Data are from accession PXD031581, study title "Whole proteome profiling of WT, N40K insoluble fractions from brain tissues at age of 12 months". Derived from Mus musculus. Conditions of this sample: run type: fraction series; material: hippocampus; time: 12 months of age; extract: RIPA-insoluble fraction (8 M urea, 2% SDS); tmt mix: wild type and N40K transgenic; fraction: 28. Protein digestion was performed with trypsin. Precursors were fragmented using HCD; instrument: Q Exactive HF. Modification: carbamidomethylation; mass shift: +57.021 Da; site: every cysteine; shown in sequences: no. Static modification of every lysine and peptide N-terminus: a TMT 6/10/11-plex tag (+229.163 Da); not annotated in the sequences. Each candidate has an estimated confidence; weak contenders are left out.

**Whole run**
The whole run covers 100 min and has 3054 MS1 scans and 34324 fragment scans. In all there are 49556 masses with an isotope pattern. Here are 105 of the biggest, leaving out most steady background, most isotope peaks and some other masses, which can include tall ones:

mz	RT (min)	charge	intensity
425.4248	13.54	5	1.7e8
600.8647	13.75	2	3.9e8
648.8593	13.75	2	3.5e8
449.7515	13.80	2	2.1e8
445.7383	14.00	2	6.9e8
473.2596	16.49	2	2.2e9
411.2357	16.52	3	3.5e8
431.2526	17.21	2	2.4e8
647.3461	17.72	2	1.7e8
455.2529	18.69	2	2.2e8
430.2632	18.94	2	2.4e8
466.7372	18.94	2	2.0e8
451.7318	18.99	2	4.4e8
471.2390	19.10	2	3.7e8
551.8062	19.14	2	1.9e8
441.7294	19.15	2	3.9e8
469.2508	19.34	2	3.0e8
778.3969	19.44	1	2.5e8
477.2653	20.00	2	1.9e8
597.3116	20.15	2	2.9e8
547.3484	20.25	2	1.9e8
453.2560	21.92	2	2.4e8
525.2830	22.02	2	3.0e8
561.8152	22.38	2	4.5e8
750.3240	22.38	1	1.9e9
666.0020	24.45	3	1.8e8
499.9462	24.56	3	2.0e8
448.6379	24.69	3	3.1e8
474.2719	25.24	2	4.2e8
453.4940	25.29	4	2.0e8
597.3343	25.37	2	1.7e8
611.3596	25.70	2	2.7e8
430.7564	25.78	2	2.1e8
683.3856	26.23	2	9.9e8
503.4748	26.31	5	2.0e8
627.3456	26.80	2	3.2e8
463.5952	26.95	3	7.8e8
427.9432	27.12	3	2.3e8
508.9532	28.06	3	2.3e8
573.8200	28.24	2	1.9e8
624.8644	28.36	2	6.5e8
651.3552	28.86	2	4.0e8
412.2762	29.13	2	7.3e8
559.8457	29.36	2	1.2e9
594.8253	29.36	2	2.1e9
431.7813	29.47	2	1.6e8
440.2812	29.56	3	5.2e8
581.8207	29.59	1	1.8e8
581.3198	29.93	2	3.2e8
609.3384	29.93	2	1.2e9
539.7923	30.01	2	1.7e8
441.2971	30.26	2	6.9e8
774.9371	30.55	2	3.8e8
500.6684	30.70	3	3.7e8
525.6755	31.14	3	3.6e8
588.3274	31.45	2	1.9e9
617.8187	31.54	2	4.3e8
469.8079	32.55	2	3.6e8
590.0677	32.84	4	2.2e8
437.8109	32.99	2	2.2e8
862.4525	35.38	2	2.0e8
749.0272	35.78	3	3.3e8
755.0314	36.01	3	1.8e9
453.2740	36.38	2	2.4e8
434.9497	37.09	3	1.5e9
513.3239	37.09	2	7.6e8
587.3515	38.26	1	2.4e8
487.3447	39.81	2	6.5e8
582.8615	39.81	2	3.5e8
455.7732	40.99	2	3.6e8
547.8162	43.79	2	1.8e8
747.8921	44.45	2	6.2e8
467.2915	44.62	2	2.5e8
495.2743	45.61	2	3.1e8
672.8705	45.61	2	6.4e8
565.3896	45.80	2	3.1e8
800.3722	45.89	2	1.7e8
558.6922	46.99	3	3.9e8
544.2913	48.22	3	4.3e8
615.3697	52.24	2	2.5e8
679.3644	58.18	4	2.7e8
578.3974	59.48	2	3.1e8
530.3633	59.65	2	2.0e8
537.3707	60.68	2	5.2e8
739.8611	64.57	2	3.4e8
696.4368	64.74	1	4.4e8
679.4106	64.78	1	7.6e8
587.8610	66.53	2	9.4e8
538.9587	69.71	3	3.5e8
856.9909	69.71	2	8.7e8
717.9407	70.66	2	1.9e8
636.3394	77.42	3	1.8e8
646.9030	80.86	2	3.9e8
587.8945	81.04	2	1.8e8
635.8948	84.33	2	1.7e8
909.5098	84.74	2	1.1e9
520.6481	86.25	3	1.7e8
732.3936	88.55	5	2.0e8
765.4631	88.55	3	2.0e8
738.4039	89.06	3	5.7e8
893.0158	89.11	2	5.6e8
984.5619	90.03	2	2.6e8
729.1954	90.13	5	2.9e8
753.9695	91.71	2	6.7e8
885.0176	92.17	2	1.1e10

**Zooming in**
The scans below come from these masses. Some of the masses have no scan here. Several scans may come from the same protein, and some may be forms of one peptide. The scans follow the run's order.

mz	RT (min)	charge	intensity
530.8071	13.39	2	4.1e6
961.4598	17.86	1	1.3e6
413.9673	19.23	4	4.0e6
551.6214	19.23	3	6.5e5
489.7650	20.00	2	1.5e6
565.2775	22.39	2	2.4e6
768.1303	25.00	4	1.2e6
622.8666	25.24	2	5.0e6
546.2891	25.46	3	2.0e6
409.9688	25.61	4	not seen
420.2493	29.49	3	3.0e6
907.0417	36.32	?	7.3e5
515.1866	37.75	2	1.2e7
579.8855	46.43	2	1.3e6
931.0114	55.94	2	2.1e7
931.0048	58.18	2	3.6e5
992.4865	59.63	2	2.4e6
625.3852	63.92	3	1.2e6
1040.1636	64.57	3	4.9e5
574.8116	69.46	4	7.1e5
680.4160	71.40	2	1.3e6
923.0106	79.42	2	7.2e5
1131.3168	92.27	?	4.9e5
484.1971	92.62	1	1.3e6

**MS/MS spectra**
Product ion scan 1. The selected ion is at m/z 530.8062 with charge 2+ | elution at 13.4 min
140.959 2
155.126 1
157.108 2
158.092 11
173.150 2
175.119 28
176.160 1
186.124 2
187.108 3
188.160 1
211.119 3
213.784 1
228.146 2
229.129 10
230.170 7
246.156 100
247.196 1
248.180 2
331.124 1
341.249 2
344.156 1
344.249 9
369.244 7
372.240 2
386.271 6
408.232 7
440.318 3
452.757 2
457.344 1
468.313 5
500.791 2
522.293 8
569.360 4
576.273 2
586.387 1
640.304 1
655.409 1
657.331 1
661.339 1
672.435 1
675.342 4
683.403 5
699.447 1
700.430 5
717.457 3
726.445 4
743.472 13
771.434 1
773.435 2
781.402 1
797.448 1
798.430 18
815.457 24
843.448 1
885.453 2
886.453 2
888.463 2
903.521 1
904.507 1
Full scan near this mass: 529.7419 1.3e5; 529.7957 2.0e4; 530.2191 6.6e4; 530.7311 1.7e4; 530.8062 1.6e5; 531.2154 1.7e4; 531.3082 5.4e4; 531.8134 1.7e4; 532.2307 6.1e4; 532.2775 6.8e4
Plausible peptides: {"RVTNDAR": 0.99}
Protein: Synaptosomal-associated protein 25 (Snap25, P60879)
Peaks accounted for: y1 +R = 175.119 | y2 +A = 246.156 | y5 +TND = 576.273 | y6 +V = 675.342 | b1 +R = 386.271 | b3 +VT = 586.387 | b4 +N = 700.430 | b5 +D = 815.457 | b5 2+ = 408.232 | y1-H2O = 157.108 | y1-NH3 = 158.092 | y2-H2O = 228.146 | y2-NH3 = 229.129 | y3-NH3 = 344.156 | y6-H2O = 657.331 | b2-NH3 = 468.313 | b3-NH3 = 569.360 | b4-NH3 = 683.403 | b5-H2O = 797.448 | b5-NH3 = 798.430 | a2 = 457.344 | a4 = 672.435 | prec-NH3 2+ = 522.293 | int TND = 331.124 | intact tag = 230.170

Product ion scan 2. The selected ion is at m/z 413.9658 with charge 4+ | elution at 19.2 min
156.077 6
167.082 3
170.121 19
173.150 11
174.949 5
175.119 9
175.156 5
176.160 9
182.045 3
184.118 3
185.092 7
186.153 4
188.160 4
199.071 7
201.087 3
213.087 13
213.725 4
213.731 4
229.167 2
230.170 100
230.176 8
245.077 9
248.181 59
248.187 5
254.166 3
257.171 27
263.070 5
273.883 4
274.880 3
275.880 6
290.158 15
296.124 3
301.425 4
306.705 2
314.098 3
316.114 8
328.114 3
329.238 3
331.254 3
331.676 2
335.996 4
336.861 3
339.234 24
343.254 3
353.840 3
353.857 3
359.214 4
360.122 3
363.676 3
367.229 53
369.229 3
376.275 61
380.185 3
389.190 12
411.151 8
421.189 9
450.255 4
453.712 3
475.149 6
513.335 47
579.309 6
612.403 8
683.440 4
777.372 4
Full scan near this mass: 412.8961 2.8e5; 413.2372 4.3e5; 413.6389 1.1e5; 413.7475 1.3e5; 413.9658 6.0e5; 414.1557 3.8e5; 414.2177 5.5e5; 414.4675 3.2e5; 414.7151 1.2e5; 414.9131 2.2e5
Plausible peptides: {"HPDM[Oxidation]DEAVHK": 0.99}
Protein: SH3 and multiple ankyrin repeat domains protein 1 (Shank1, D3YZU1)
Peaks accounted for: y1 +K = 376.275 | y2 +H = 513.335 | y2 2+ = 257.171 | y3 +V = 612.403 | y3 2+ = 306.705 | y4 +A = 683.440 | b1 +H = 367.229 | b1 2+ = 184.118 | b3 +PD = 579.309 | b3 2+ = 290.158 | b4 2+ +M[Oxidation] = 363.676 | b5 2+ +D = 421.189 | b5-CH4SO = 777.372 | a1 = 339.234 | int DEA = 316.114 | int PDM[Oxidation] = 360.122 | int PDM[Oxidation]D = 475.149 | intact tag = 230.170

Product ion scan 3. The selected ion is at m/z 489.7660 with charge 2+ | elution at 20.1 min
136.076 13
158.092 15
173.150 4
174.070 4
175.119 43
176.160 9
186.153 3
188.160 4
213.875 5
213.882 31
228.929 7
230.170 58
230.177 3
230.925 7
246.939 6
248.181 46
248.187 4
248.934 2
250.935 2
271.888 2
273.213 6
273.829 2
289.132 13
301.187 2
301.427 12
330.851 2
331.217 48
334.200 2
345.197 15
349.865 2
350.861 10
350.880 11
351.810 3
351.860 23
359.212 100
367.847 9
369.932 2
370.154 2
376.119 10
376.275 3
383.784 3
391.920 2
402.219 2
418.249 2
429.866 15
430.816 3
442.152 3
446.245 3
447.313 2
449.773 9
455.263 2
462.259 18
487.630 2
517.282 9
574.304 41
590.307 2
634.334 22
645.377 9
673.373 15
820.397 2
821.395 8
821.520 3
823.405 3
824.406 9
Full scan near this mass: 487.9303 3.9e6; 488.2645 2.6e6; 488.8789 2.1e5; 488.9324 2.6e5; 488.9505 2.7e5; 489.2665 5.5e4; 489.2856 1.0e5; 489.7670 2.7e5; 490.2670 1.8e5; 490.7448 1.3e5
Plausible peptides: {"DTAGVMR": 0.95}
Protein: Protein phosphatase 1 regulatory subunit 12A (Ppp1r12a, Q9DBR7)
Peaks accounted for: y1 +R = 175.119 | y6 = 634.334 | b1 +D = 345.197 | b2 +T = 446.245 | b3 +A = 517.282 | b4 +G = 574.304 | b5 +V = 673.373 | y1-NH3 = 158.092 | y2-NH3 = 289.132 | a2 = 418.249 | a5 = 645.377 | intact tag = 230.170

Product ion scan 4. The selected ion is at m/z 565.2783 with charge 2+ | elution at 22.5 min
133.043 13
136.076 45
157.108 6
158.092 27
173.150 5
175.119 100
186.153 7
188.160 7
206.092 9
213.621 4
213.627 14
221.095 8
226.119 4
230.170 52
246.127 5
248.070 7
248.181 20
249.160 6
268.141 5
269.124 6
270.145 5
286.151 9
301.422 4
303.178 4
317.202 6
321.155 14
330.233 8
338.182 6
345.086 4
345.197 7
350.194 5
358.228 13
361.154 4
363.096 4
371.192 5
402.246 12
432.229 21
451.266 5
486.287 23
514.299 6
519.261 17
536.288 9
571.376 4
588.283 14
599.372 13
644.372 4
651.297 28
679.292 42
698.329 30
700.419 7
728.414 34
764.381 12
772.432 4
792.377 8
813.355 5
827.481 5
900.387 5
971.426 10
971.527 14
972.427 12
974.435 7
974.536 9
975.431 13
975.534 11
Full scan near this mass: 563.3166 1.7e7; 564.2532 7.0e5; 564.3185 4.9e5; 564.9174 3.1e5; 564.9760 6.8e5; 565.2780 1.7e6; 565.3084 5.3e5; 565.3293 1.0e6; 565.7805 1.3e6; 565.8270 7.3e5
Plausible peptides: {"SDSCLYR": 0.99}
Protein: A-kinase anchor protein SPHKAP (Sphkap, Q6NSW3)
Peaks accounted for: y1 +R = 175.119 | y2 +Y = 338.182 | y3 +L = 451.266 | y5 +SC = 698.329 | y6 +D = 813.355 | b1 +S = 317.202 | b2 +D = 432.229 | b3 +S = 519.261 | b4 +C = 679.292 | b5 +L = 792.377 | y1-H2O = 157.108 | y1-NH3 = 158.092 | y2-NH3 = 321.155 | a4 = 651.297 | a5 = 764.381 | int DSC-H2O = 345.086 | int SCL = 361.154 | int DSC = 363.096 | imm. C(cam) = 133.043 | imm. Y = 136.076 | intact tag = 230.170
Probable second peptide in the scan: QQLEVQR [z=2] - y2 = 303.178 | y3 = 402.246 | b2 = 486.287 | b3 = 599.372 | y5 = 644.372 | b4 = 728.414 | y6 = 772.432 | b5 = 827.481

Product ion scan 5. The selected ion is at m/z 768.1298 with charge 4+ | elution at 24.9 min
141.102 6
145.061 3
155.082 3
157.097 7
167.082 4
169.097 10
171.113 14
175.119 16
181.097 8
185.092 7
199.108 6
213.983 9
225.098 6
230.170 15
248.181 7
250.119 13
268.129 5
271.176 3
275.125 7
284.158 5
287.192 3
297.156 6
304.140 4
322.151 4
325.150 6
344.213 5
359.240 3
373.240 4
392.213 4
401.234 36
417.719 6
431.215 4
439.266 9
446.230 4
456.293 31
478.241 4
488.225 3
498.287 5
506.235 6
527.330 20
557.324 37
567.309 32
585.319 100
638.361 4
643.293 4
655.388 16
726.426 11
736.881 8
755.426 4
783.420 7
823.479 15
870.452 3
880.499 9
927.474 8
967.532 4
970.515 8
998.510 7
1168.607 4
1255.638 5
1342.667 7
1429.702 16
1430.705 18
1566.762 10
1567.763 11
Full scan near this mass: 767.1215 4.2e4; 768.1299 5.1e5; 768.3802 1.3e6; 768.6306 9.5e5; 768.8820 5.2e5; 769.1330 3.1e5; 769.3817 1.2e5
Plausible peptides: {"GGGPSPTSGAPSPSHHSSSGGSSGPAQAPALR": 0.99}
Protein: SH3 and multiple ankyrin repeat domains protein 1 (Shank1, D3YZU1)
Peaks accounted for: y1 +R = 175.119 | y3 +AL = 359.240 | y4 +P = 456.293 | y5 +A = 527.330 | y6 +Q = 655.388 | y7 +A = 726.426 | y8 +P = 823.479 | y9 +G = 880.499 | y10 +S = 967.532 | y13 +GGS = 1168.607 | y14 +S = 1255.638 | y15 +S = 1342.667 | y16 +S = 1429.702 | y17 +H = 1566.762 | b1 +G = 287.192 | b2 +G = 344.213 | b3 +G = 401.234 | b4 +P = 498.287 | b5 +S = 585.319 | b7 +PT = 783.420 | b8 +S = 870.452 | b9 +G = 927.474 | b10 +A = 998.510 | y2-NH3 = 271.176 | y4-NH3 = 439.266 | y6-NH3 = 638.361 | b5-H2O = 567.309 | a3 = 373.240 | a5 = 557.324 | a7 = 755.426 | a10 = 970.515 | int AP-CO = 141.102 | int SG = 145.061 | int GP = 155.082 | int PS-CO = 157.097 | int PS-H2O = 167.082 | int AP = 169.097 | int PT-CO = 171.113 | int PT-H2O = 181.097 | int PS = 185.092 | int PT = 199.108 | int SH = 225.098 | int HH = 275.125 | int PAQ = 297.156 | int PSH-H2O = 304.140 | int PSH = 322.151 | int PSPSH = 506.235 | int PSPSHH = 643.293 | intact tag = 230.170 | y16 13C = 1430.705 | y17 13C = 1567.763

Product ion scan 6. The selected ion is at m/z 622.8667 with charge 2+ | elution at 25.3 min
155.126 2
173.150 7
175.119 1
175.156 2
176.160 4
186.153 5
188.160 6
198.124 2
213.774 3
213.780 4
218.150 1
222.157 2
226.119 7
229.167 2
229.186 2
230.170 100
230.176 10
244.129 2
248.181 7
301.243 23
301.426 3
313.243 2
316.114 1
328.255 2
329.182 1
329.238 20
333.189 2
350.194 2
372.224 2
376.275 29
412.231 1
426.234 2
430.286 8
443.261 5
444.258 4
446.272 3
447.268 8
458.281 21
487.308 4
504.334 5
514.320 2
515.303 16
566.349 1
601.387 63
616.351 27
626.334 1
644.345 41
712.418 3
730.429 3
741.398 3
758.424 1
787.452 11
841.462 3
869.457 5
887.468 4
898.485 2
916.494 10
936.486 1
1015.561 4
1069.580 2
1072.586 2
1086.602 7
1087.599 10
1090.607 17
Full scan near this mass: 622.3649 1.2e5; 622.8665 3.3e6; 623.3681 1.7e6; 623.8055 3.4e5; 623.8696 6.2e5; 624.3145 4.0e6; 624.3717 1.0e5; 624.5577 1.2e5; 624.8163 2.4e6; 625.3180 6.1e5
Plausible peptides: {"VEGEPQK": 0.99}
Protein: SH3 and multiple ankyrin repeat domains protein 1 (Shank1, D3YZU1)
Peaks accounted for: y1 +K = 376.275 | y2 +Q = 504.334 | y3 +P = 601.387 | y4 +E = 730.429 | y5 +G = 787.452 | y6 +E = 916.494 | b1 +V = 329.238 | b2 +E = 458.281 | b3 +G = 515.303 | b4 +E = 644.345 | b5 +P = 741.398 | b6 +Q = 869.457 | y4-H2O = 712.418 | y6-H2O = 898.485 | b4-H2O = 626.334 | a1 = 301.243 | a2 = 430.286 | a3 = 487.308 | a4 = 616.351 | a6 = 841.462 | int PQ-CO = 198.124 | int PQ = 226.119 | int EGE = 316.114 | intact tag = 230.170

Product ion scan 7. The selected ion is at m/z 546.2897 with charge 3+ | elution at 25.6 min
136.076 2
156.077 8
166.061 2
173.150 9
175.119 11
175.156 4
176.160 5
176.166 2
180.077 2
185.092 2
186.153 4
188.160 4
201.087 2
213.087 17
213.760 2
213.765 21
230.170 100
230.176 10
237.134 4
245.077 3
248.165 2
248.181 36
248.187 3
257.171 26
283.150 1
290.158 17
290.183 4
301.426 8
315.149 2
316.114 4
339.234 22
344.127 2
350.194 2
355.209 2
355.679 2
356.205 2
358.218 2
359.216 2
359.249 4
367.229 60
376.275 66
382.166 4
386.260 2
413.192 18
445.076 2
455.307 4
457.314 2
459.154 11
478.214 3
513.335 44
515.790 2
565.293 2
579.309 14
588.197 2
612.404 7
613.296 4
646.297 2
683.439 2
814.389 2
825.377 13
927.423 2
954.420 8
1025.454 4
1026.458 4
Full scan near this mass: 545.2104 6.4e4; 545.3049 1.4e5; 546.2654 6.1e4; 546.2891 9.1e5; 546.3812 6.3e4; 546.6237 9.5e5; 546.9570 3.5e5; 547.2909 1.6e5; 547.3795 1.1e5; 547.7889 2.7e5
Relative to scan 2, the neutral mass is about 15.99 Da lighter. The peaks in common include that scan's b1, b3, b3 2+, y1, y2, y2 2+, y3 and y4. Moved by the same mass, divided by the ion's charge: scan 2's b4 2+ to 355.679, b5 2+ to 413.192.
Plausible peptides: {"HPDMDEAVHK": 0.99}
Protein: SH3 and multiple ankyrin repeat domains protein 1 (Shank1, D3YZU1)
Peaks accounted for: y1 +K = 376.275 | y2 +H = 513.335 | y2 2+ = 257.171 | y3 +V = 612.404 | y4 +A = 683.439 | b1 +H = 367.229 | b3 +PD = 579.309 | b3 2+ = 290.158 | b4 2+ +M = 355.679 | b5 +D = 825.377 | b5 2+ = 413.192 | b6 +E = 954.420 | b7 +A = 1025.454 | y1-NH3 = 359.249 | a1 = 339.234 | int PD-CO = 185.092 | int EA = 201.087 | int PD = 213.087 | int VH = 237.134 | int DE = 245.077 | int DEA = 316.114 | int PDM = 344.127 | int PDMD = 459.154 | int PDMDE = 588.197 | intact tag = 230.170 | b7 13C = 1026.458

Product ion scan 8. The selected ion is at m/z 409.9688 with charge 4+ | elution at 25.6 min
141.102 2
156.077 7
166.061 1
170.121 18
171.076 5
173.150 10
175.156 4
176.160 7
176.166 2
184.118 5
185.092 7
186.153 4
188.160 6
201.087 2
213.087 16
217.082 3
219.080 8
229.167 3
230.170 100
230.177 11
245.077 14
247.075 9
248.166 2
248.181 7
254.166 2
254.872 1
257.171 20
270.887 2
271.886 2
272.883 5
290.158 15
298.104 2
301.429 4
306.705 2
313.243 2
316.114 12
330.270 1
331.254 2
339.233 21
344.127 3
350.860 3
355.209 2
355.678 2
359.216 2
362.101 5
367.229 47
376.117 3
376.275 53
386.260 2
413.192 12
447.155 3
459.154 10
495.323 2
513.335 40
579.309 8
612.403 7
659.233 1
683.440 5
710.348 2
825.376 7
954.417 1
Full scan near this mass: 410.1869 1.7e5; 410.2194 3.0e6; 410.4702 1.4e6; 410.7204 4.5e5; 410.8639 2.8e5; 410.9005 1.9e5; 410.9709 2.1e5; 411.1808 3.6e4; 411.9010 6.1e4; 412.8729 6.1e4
Same neutral mass as scan 7, in a different charge state and at about the same time. Shared peaks include scan 7's b5, b5 2+, b6, y1, y2, y2 2+, y3 and y4.
Plausible peptides: {"HPDMDEAVHK": 0.99}
Protein: SH3 and multiple ankyrin repeat domains protein 1 (Shank1, D3YZU1)
Peaks accounted for: y1 +K = 376.275 | y2 +H = 513.335 | y2 2+ = 257.171 | y3 +V = 612.403 | y3 2+ = 306.705 | y4 +A = 683.440 | b1 +H = 367.229 | b1 2+ = 184.118 | b3 +PD = 579.309 | b3 2+ = 290.158 | b4 +M = 710.348 | b4 2+ = 355.678 | b5 +D = 825.376 | b5 2+ = 413.192 | b6 +E = 954.417 | y2-H2O = 495.323 | a1 = 339.233 | int PD-CO = 185.092 | int EA = 201.087 | int PD = 213.087 | int DE-CO = 217.082 | int DM-CO = 219.080 | int DE = 245.077 | int DM = 247.075 | int DEA-H2O = 298.104 | int DEA = 316.114 | int PDM = 344.127 | int DMD = 362.101 | int MDE = 376.117 | int MDEA = 447.155 | int PDMD = 459.154 | int PDMDEA = 659.233 | intact tag = 230.170

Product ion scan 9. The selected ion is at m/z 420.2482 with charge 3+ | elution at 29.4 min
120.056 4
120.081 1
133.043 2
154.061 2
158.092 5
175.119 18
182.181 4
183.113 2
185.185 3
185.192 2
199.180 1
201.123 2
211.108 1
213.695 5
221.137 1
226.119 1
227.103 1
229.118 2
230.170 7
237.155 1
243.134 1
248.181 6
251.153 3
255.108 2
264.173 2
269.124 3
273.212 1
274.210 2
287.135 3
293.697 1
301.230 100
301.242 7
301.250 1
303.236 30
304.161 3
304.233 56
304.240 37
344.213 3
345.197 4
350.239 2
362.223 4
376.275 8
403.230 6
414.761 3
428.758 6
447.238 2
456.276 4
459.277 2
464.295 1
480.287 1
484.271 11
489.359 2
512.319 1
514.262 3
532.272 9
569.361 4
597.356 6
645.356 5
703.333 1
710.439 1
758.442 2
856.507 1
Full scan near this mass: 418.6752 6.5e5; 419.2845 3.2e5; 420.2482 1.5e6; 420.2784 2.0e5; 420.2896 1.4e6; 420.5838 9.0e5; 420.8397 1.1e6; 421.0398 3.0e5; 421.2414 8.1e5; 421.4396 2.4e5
Plausible peptides: {"DRLIEVER": 0.99}
Protein: Girdin (Ccdc88a, Q5SNZ0)
Peaks accounted for: y1 +R = 175.119 | y2 +E = 304.161 | y3 +V = 403.230 | y4 +E = 532.272 | y5 +I = 645.356 | y6 +L = 758.442 | b1 +D = 345.197 | b2 2+ +R = 251.153 | b5 +LIE = 856.507 | b5 2+ = 428.758 | y1-NH3 = 158.092 | y2-NH3 = 287.135 | y4-H2O = 514.262 | b2-NH3 = 484.271 | b3-NH3 = 597.356 | b4-NH3 = 710.439 | int RLIE = 512.319 | intact tag = 230.170

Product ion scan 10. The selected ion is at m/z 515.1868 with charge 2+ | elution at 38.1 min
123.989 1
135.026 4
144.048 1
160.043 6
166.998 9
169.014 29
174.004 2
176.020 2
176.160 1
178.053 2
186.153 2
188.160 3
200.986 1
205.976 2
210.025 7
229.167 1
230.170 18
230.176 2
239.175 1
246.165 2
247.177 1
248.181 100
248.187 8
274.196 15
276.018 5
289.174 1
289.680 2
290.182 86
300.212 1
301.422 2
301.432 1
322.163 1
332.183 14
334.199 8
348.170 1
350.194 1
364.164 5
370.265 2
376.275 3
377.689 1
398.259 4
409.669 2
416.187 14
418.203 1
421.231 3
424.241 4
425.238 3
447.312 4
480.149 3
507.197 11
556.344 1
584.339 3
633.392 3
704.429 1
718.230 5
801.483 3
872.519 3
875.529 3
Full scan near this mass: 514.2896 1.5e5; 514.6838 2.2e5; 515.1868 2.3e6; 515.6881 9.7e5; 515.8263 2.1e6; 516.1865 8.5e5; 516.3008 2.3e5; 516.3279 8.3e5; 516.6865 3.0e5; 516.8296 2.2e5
Plausible peptides: unknown

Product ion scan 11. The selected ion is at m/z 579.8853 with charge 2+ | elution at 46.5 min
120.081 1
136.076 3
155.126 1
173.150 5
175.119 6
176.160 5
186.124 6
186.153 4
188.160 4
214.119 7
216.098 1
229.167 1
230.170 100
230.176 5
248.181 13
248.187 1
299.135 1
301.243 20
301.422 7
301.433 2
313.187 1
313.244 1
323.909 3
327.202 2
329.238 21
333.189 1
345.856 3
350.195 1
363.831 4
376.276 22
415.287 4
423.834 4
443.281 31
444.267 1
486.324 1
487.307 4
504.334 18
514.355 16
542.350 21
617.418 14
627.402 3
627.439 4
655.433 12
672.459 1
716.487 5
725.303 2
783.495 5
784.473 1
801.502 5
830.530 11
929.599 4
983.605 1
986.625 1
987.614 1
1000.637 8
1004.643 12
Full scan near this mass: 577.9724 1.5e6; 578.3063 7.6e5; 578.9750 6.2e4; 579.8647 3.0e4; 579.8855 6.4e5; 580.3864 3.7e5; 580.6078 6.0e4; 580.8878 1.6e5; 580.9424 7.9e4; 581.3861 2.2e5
Plausible peptides: {"VAAALQK": 0.75}
Protein: Sciellin (Scel, Q9EQG3), if the peptide is right
Peaks accounted for: y1 +K = 376.276 | y2 +Q = 504.334 | y3 +L = 617.418 | y6 +AAA = 830.530 | b1 +V = 329.238 | b4 +AAA = 542.350 | b5 +L = 655.433 | b6 +Q = 783.495 | y2-H2O = 486.324 | y2-NH3 = 487.307 | a1 = 301.243 | a4 = 514.355 | a5 = 627.439 | int AAA = 214.119 | int ALQ = 313.187 | int AAAL = 327.202 | intact tag = 230.170

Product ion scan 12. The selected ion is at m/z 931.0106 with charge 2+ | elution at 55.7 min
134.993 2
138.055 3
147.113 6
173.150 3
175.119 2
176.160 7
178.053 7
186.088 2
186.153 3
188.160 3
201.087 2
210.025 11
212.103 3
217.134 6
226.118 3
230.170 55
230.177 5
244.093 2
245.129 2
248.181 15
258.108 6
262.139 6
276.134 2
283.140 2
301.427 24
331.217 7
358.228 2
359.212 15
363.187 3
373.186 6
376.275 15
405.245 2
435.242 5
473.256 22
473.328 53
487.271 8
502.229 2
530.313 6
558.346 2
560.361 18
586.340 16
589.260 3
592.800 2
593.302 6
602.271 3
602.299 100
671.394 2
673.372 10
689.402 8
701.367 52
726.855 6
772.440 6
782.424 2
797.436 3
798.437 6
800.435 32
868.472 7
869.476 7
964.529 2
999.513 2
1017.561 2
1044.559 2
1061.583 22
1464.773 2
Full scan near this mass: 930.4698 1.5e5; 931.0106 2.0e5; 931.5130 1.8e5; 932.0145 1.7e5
Plausible peptides: {"EQDVVPFQESPK": 0.99}
Protein: SH3 and multiple ankyrin repeat domains protein 1 (Shank1, D3YZU1)
Peaks accounted for: y1 +K = 376.275 | y2 +P = 473.328 | y3 +S = 560.361 | y4 +E = 689.402 | y6 +FQ = 964.529 | y7 +P = 1061.583 | b1 +E = 359.212 | b2 +Q = 487.271 | b3 +D = 602.299 | b4 +V = 701.367 | b5 +V = 800.435 | b7 +PF = 1044.559 | y4-H2O = 671.394 | b5-H2O = 782.424 | a1 = 331.217 | a4 = 673.372 | a5 = 772.440 | int PF-CO = 217.134 | int QD = 244.093 | int PF = 245.129 | int QE = 258.108 | int FQ = 276.134 | int PFQ = 373.186 | int PFQE = 502.229 | int PFQES = 589.260 | intact tag = 230.170

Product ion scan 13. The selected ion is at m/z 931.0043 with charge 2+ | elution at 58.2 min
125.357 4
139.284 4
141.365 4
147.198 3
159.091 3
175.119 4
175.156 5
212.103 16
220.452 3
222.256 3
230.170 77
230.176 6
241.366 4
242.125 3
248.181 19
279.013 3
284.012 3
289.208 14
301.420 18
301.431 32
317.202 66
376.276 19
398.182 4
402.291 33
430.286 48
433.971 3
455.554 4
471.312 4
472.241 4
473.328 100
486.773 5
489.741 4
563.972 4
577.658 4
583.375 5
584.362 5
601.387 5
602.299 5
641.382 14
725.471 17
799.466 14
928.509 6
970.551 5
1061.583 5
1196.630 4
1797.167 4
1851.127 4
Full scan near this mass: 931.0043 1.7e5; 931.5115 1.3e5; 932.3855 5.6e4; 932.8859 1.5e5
Plausible peptides: {"SLPNWTNM[Oxidation]AQPK": 0.99}
Protein: Exocyst complex component 4 (Exoc4, O35382)
Peaks accounted for: y1 +K = 376.276 | y2 +P = 473.328 | y3 +Q = 601.387 | b1 +S = 317.202 | b2 +L = 430.286 | b4 +PN = 641.382 | b6 +WT = 928.509 | y3-H2O = 583.375 | y3-NH3 = 584.362 | y7-CH4SO = 970.551 | y8-NH3 2+ = 602.299 | b9-CH4SO = 1196.630 | a1 = 289.208 | a2 = 402.291 | int PN = 212.103 | int PNW = 398.182 | imm. W = 159.091 | intact tag = 230.170

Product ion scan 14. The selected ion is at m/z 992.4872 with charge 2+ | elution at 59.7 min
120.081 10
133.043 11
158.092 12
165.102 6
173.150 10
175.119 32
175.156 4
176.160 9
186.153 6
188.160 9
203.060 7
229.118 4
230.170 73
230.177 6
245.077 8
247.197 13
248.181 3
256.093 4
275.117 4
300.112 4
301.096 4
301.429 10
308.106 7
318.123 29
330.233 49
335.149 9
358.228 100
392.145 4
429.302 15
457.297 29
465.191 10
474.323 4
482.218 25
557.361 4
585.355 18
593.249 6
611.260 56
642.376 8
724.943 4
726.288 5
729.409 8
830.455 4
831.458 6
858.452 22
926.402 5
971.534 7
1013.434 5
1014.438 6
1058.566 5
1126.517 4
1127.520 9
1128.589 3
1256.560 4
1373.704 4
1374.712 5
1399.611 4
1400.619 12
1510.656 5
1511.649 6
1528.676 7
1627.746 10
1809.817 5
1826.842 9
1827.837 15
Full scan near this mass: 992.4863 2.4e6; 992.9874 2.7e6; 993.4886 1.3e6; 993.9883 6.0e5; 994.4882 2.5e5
Plausible peptides: {"QVQGSEISSIDEFCR": 0.99}
Protein: Vacuolar protein sorting-associated protein 28 homolog (Vps28, Q9D1C8)
Peaks accounted for: y1 +R = 175.119 | y2 +C = 335.149 | y3 +F = 482.218 | y4 +E = 611.260 | y5 +D = 726.288 | y7 +SI = 926.402 | y8 +S = 1013.434 | y9 +I = 1126.517 | y12 +GSE = 1399.611 | b1 +Q = 358.228 | b2 +V = 457.297 | b3 +Q = 585.355 | b4 +G = 642.376 | b5 +S = 729.409 | b6 +E = 858.452 | b7 +I = 971.534 | b8 +S = 1058.566 | b11 +SID = 1373.704 | y1-NH3 = 158.092 | y2-NH3 = 318.123 | y3-NH3 = 465.191 | y4-H2O = 593.249 | y13-NH3 = 1510.656 | a1 = 330.233 | a2 = 429.302 | a3 = 557.361 | a6 = 830.455 | int ID = 229.118 | int DE = 245.077 | int FC = 308.106 | int DEF = 392.145 | imm. F = 120.081 | imm. C(cam) = 133.043 | intact tag = 230.170 | b11 13C = 1374.712 | y13-NH3 13C = 1511.649

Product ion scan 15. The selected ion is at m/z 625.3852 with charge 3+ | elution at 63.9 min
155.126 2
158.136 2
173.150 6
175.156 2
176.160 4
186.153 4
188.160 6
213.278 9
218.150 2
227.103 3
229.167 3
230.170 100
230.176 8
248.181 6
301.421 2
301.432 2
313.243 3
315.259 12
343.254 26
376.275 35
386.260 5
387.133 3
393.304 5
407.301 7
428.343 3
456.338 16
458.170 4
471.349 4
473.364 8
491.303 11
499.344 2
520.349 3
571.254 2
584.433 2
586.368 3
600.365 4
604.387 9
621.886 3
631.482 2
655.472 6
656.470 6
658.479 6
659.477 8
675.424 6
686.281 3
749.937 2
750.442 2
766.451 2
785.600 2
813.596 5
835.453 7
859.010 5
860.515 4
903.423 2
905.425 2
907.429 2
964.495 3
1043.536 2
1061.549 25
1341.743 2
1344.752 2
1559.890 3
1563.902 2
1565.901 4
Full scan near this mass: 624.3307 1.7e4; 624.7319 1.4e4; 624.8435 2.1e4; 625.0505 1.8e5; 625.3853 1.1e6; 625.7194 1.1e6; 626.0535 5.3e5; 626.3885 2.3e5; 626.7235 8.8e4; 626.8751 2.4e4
Plausible peptides: {"LLKPECALDK": 0.99}
Protein: Stalled ribosome sensor GCN1 (Gcn1, E9PVA8)
Peaks accounted for: y1 +K = 376.275 | y2 +D = 491.303 | y3 +L = 604.387 | y4 +A = 675.424 | y5 +C = 835.453 | y6 +E = 964.495 | y7 +P = 1061.549 | y9 2+ +LK = 766.451 | b1 +L = 343.254 | b2 +L = 456.338 | b3 +K = 813.596 | b3 2+ = 407.301 | b5 2+ +PE = 520.349 | b6 2+ +C = 600.365 | b9 2+ +ALD = 749.937 | y7-H2O = 1043.536 | a1 = 315.259 | a2 = 428.343 | a3 = 785.600 | int PE = 227.103 | int PEC = 387.133 | int PECA = 458.170 | int LK = 471.349 | int PECAL = 571.254 | int PECALD = 686.281 | intact tag = 230.170 | b9 2+ 13C = 750.442

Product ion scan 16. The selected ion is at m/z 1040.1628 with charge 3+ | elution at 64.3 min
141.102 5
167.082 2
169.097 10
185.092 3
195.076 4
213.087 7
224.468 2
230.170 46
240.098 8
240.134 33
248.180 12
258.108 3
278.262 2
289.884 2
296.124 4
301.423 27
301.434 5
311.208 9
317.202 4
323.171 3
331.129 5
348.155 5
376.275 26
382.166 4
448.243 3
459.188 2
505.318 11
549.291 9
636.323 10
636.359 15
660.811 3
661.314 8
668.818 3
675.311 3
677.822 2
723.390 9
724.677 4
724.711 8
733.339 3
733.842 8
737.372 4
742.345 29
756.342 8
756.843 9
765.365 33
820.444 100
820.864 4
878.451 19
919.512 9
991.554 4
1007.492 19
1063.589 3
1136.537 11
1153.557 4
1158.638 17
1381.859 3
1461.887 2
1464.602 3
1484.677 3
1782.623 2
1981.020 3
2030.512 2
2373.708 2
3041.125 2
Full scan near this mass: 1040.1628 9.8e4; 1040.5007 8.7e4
Plausible peptides: {"SMTSELEEM[Oxidation]EYEQQPAAVPSMEK": 0.99}
Protein: a variant or close relative of SH3 and multiple ankyrin repeat domains protein 1 (Shank1, D3YZU1)
Peaks accounted for: y1 +K = 376.275 | y2 +E = 505.318 | y3 +M = 636.359 | y4 +S = 723.390 | y5 +P = 820.444 | y6 +V = 919.512 | y9 +PAA = 1158.638 | b1 +S = 317.202 | b2 +M = 448.243 | b3 +T = 549.291 | b4 +S = 636.323 | b5 +E = 765.365 | b6 +L = 878.451 | b7 +E = 1007.492 | b8 +E = 1136.537 | a5 = 737.372 | int PA-CO = 141.102 | int PS-H2O = 167.082 | int PA = 169.097 | int PS = 185.092 | int EQ-H2O = 240.098 | int PAA = 240.134 | int EQ = 258.108 | intact tag = 230.170

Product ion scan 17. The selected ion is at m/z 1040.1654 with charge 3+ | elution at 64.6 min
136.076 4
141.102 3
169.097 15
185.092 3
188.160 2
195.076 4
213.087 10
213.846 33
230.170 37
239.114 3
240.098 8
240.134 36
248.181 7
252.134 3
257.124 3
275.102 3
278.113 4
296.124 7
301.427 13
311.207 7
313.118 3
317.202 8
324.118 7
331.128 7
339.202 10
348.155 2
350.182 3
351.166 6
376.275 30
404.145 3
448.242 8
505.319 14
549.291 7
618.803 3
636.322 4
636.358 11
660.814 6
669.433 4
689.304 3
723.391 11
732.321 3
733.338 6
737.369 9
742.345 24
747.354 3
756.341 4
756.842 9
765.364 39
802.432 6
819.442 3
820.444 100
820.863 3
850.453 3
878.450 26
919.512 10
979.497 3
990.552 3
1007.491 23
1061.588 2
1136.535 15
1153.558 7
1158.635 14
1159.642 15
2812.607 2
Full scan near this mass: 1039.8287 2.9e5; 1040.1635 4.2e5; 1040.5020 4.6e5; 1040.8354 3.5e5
The same precursor as scan 16 and at about the same time. The peaks in common include that scan's b8, y1, y2, y3, y4, y5, y6 and y9.
Plausible peptides: {"SMTSELEEM[Oxidation]EYEQQPAAVPSMEK": 0.99}
Protein: a variant or close relative of SH3 and multiple ankyrin repeat domains protein 1 (Shank1, D3YZU1)
Peaks accounted for: y1 +K = 376.275 | y2 +E = 505.319 | y3 +M = 636.358 | y4 +S = 723.391 | y5 +P = 820.444 | y6 +V = 919.512 | y7 +A = 990.552 | y8 +A = 1061.588 | y9 +P = 1158.635 | b1 +S = 317.202 | b2 +M = 448.242 | b3 +T = 549.291 | b4 +S = 636.322 | b5 +E = 765.364 | b6 +L = 878.450 | b7 +E = 1007.491 | b8 +E = 1136.535 | y5-H2O = 802.432 | b5-H2O = 747.354 | a5 = 737.369 | a6 = 850.453 | a7 = 979.497 | int PA-CO = 141.102 | int PA = 169.097 | int PS = 185.092 | int PAA = 240.134 | int QQ = 257.124 | int PAAV = 339.202 | imm. Y = 136.076 | intact tag = 230.170 | y9 13C = 1159.642

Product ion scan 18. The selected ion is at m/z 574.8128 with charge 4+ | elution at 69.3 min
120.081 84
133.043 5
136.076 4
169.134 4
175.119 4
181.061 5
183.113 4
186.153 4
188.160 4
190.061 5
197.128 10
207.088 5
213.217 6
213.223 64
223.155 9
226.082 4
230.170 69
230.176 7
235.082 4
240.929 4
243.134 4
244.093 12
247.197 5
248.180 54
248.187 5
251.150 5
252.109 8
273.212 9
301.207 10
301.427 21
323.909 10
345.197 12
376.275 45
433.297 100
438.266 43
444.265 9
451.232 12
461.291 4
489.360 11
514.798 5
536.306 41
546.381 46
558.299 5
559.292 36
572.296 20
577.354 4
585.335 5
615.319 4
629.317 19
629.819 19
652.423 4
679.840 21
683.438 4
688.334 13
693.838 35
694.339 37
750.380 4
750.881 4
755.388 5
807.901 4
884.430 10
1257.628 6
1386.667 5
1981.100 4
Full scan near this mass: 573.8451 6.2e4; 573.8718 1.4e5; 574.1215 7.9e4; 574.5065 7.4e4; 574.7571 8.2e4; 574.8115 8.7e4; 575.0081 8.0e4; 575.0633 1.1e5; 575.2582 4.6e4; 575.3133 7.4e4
Plausible peptides: {"GERAEELENELNHLGK": 0.99}
Protein: Girdin (Ccdc88a, Q5SNZ0)
Peaks accounted for: y1 +K = 376.275 | y2 +G = 433.297 | y3 +L = 546.381 | y4 +H = 683.438 | b6 2+ = 451.232 | b8 2+ +LE = 572.296 | b9 +N = 1257.628 | b9 2+ = 629.317 | b10 +E = 1386.667 | b10 2+ = 693.838 | b11 2+ +L = 750.380 | b5-NH3 = 755.388 | b6-NH3 = 884.430 | intact tag = 230.170 | b9 2+ 13C = 629.819 | b10 2+ 13C = 694.339 | b11 2+ 13C = 750.881

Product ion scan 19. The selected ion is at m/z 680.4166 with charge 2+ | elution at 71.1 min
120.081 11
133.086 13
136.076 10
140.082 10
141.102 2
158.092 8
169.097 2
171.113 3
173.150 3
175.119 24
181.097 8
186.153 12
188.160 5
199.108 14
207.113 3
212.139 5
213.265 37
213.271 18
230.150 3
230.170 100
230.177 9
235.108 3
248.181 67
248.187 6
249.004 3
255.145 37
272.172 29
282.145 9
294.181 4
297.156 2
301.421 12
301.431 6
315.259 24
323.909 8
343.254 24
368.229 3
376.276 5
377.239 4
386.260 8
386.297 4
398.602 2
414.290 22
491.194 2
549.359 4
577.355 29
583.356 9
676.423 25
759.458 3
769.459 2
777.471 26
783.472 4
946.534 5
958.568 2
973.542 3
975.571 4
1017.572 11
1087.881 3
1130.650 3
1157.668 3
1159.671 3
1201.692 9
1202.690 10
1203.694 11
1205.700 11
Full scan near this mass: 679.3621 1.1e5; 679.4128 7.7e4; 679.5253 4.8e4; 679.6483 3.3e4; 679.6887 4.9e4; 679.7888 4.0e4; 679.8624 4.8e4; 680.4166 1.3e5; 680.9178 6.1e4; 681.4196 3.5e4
Plausible peptides: {"LAYVTPTIPR": 0.99}
Protein: Protein phosphatase 1 regulatory subunit 12A (Ppp1r12a, Q9DBR7)
Peaks accounted for: y1 +R = 175.119 | y2 +P = 272.172 | y5 +PTI = 583.356 | y7 +VT = 783.472 | y8 +Y = 946.534 | y9 +A = 1017.572 | b1 +L = 343.254 | b2 +A = 414.290 | b3 +Y = 577.355 | b4 +V = 676.423 | b5 +T = 777.471 | b7 +PT = 975.571 | y1-NH3 = 158.092 | y2-NH3 = 255.145 | y3-NH3 = 368.229 | b5-H2O = 759.458 | a1 = 315.259 | a2 = 386.297 | a3 = 549.359 | imm. Y = 136.076 | intact tag = 230.170

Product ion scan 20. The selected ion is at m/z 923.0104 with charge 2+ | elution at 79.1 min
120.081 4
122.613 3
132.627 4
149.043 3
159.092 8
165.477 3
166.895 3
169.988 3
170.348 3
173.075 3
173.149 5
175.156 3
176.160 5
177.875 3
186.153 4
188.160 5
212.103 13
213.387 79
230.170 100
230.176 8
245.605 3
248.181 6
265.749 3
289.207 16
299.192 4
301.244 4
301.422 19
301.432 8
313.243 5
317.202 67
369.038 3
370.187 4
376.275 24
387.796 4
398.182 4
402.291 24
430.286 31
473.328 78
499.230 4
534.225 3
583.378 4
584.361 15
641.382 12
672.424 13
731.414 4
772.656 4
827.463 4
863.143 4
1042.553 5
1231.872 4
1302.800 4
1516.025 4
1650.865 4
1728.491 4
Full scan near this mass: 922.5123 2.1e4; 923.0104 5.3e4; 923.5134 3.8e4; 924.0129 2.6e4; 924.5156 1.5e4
Against scan 13, the neutral mass is about 15.99 Da lighter. Shared peaks include scan 13's b1, b2, b4, y1 and y2.
Plausible peptides: {"SLPNWTNMAQPK": 0.99}
Protein: Exocyst complex component 4 (Exoc4, O35382)
Peaks accounted for: y1 +K = 376.275 | y2 +P = 473.328 | y4 +AQ = 672.424 | b1 +S = 317.202 | b2 +L = 430.286 | b4 +PN = 641.382 | b5 +W = 827.463 | b7 +TN = 1042.553 | y3-H2O = 583.378 | y3-NH3 = 584.361 | a1 = 289.207 | a2 = 402.291 | int PN = 212.103 | int PNW = 398.182 | int PNWT = 499.230 | imm. W = 159.092 | intact tag = 230.170

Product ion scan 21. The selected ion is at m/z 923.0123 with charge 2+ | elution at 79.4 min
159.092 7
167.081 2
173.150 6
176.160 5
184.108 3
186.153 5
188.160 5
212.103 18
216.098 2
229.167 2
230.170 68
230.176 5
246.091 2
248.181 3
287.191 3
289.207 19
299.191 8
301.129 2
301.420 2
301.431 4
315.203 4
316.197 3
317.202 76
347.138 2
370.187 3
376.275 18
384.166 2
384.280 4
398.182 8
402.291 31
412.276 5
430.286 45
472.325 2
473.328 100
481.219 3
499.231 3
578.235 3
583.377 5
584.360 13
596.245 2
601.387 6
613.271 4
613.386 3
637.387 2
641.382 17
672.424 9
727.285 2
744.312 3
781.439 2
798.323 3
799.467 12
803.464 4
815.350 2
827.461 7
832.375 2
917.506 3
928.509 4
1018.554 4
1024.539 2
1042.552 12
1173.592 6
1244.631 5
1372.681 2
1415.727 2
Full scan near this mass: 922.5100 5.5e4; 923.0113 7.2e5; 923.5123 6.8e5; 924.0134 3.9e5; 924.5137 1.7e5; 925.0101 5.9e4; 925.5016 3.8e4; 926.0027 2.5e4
Same precursor as scan 20 and at about the same time. The peaks in common include that scan's b1, b2, b4, b5, b7, y1, y2 and y4.
Plausible peptides: {"SLPNWTNMAQPK": 0.99}
Protein: Exocyst complex component 4 (Exoc4, O35382)
Peaks accounted for: y1 +K = 376.275 | y2 +P = 473.328 | y3 +Q = 601.387 | y4 +A = 672.424 | y5 +M = 803.464 | y6 +N = 917.506 | y7 +T = 1018.554 | y10 +PNW = 1415.727 | b1 +S = 317.202 | b2 +L = 430.286 | b4 +PN = 641.382 | b5 +W = 827.461 | b6 +T = 928.509 | b7 +N = 1042.552 | b8 +M = 1173.592 | b9 +A = 1244.631 | b10 +Q = 1372.681 | y3-H2O = 583.377 | y3-NH3 = 584.360 | b2-H2O = 412.276 | b7-H2O = 1024.539 | a1 = 289.207 | a2 = 402.291 | a4 = 613.386 | a5 = 799.467 | int PN-CO = 184.108 | int PN = 212.103 | int TN = 216.098 | int NM = 246.091 | int NW = 301.129 | int TNM = 347.138 | int PNW = 398.182 | int PNWT = 499.231 | int PNWTN = 613.271 | int PNWTNM = 744.312 | imm. W = 159.092 | intact tag = 230.170

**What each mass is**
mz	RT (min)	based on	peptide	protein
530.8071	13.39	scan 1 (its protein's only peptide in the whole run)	RVTNDAR	Snap25 (rests on one peptide)
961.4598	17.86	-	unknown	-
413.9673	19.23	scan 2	HPDM[Oxidation]DEAVHK	Shank1
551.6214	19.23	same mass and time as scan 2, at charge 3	HPDM[Oxidation]DEAVHK	Shank1
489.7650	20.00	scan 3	DTAGVMR	Ppp1r12a
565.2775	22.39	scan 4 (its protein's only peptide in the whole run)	SDSCLYR	Sphkap (rests on one peptide)
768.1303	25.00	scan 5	GGGPSPTSGAPSPSHHSSSGGSSGPAQAPALR	Shank1
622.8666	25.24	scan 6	VEGEPQK	Shank1
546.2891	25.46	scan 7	HPDMDEAVHK	Shank1
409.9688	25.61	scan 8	HPDMDEAVHK	Shank1
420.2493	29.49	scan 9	DRLIEVER	Ccdc88a
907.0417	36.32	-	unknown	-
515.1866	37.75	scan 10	unknown	-
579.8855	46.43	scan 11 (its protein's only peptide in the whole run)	VAAALQK (uncertain)	Scel, if the peptide is right (rests on one peptide)
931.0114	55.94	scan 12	EQDVVPFQESPK	Shank1
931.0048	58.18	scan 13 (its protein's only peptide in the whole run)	SLPNWTNM[Oxidation]AQPK	Exoc4 (rests on one peptide)
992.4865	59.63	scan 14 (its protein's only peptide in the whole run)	QVQGSEISSIDEFCR	Vps28 (rests on one peptide)
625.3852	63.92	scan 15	LLKPECALDK	Gcn1
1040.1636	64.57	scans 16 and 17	SMTSELEEM[Oxidation]EYEQQPAAVPSMEK	a variant or close relative of Shank1
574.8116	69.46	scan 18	GERAEELENELNHLGK	Ccdc88a
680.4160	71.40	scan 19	LAYVTPTIPR	Ppp1r12a
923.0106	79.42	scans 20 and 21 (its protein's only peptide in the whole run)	SLPNWTNMAQPK	Exoc4 (rests on one peptide)
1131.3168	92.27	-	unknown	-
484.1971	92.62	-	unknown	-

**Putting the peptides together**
- Scans 2, 5, 6, 7, 8, 12, 16 and 17: 5 peptides of SH3 and multiple ankyrin repeat domains protein 1 (Shank1, D3YZU1) or of its close relatives.
- Scans 3 and 19: 2 peptides of Protein phosphatase 1 regulatory subunit 12A (Ppp1r12a, Q9DBR7). These scans cover residues 463-469 and 494-503 of its 1029 residues.
- Scans 9 and 18: 2 peptides of Girdin (Ccdc88a, Q5SNZ0). These scans cover residues 624-639 and 1046-1053 of its 1873 residues.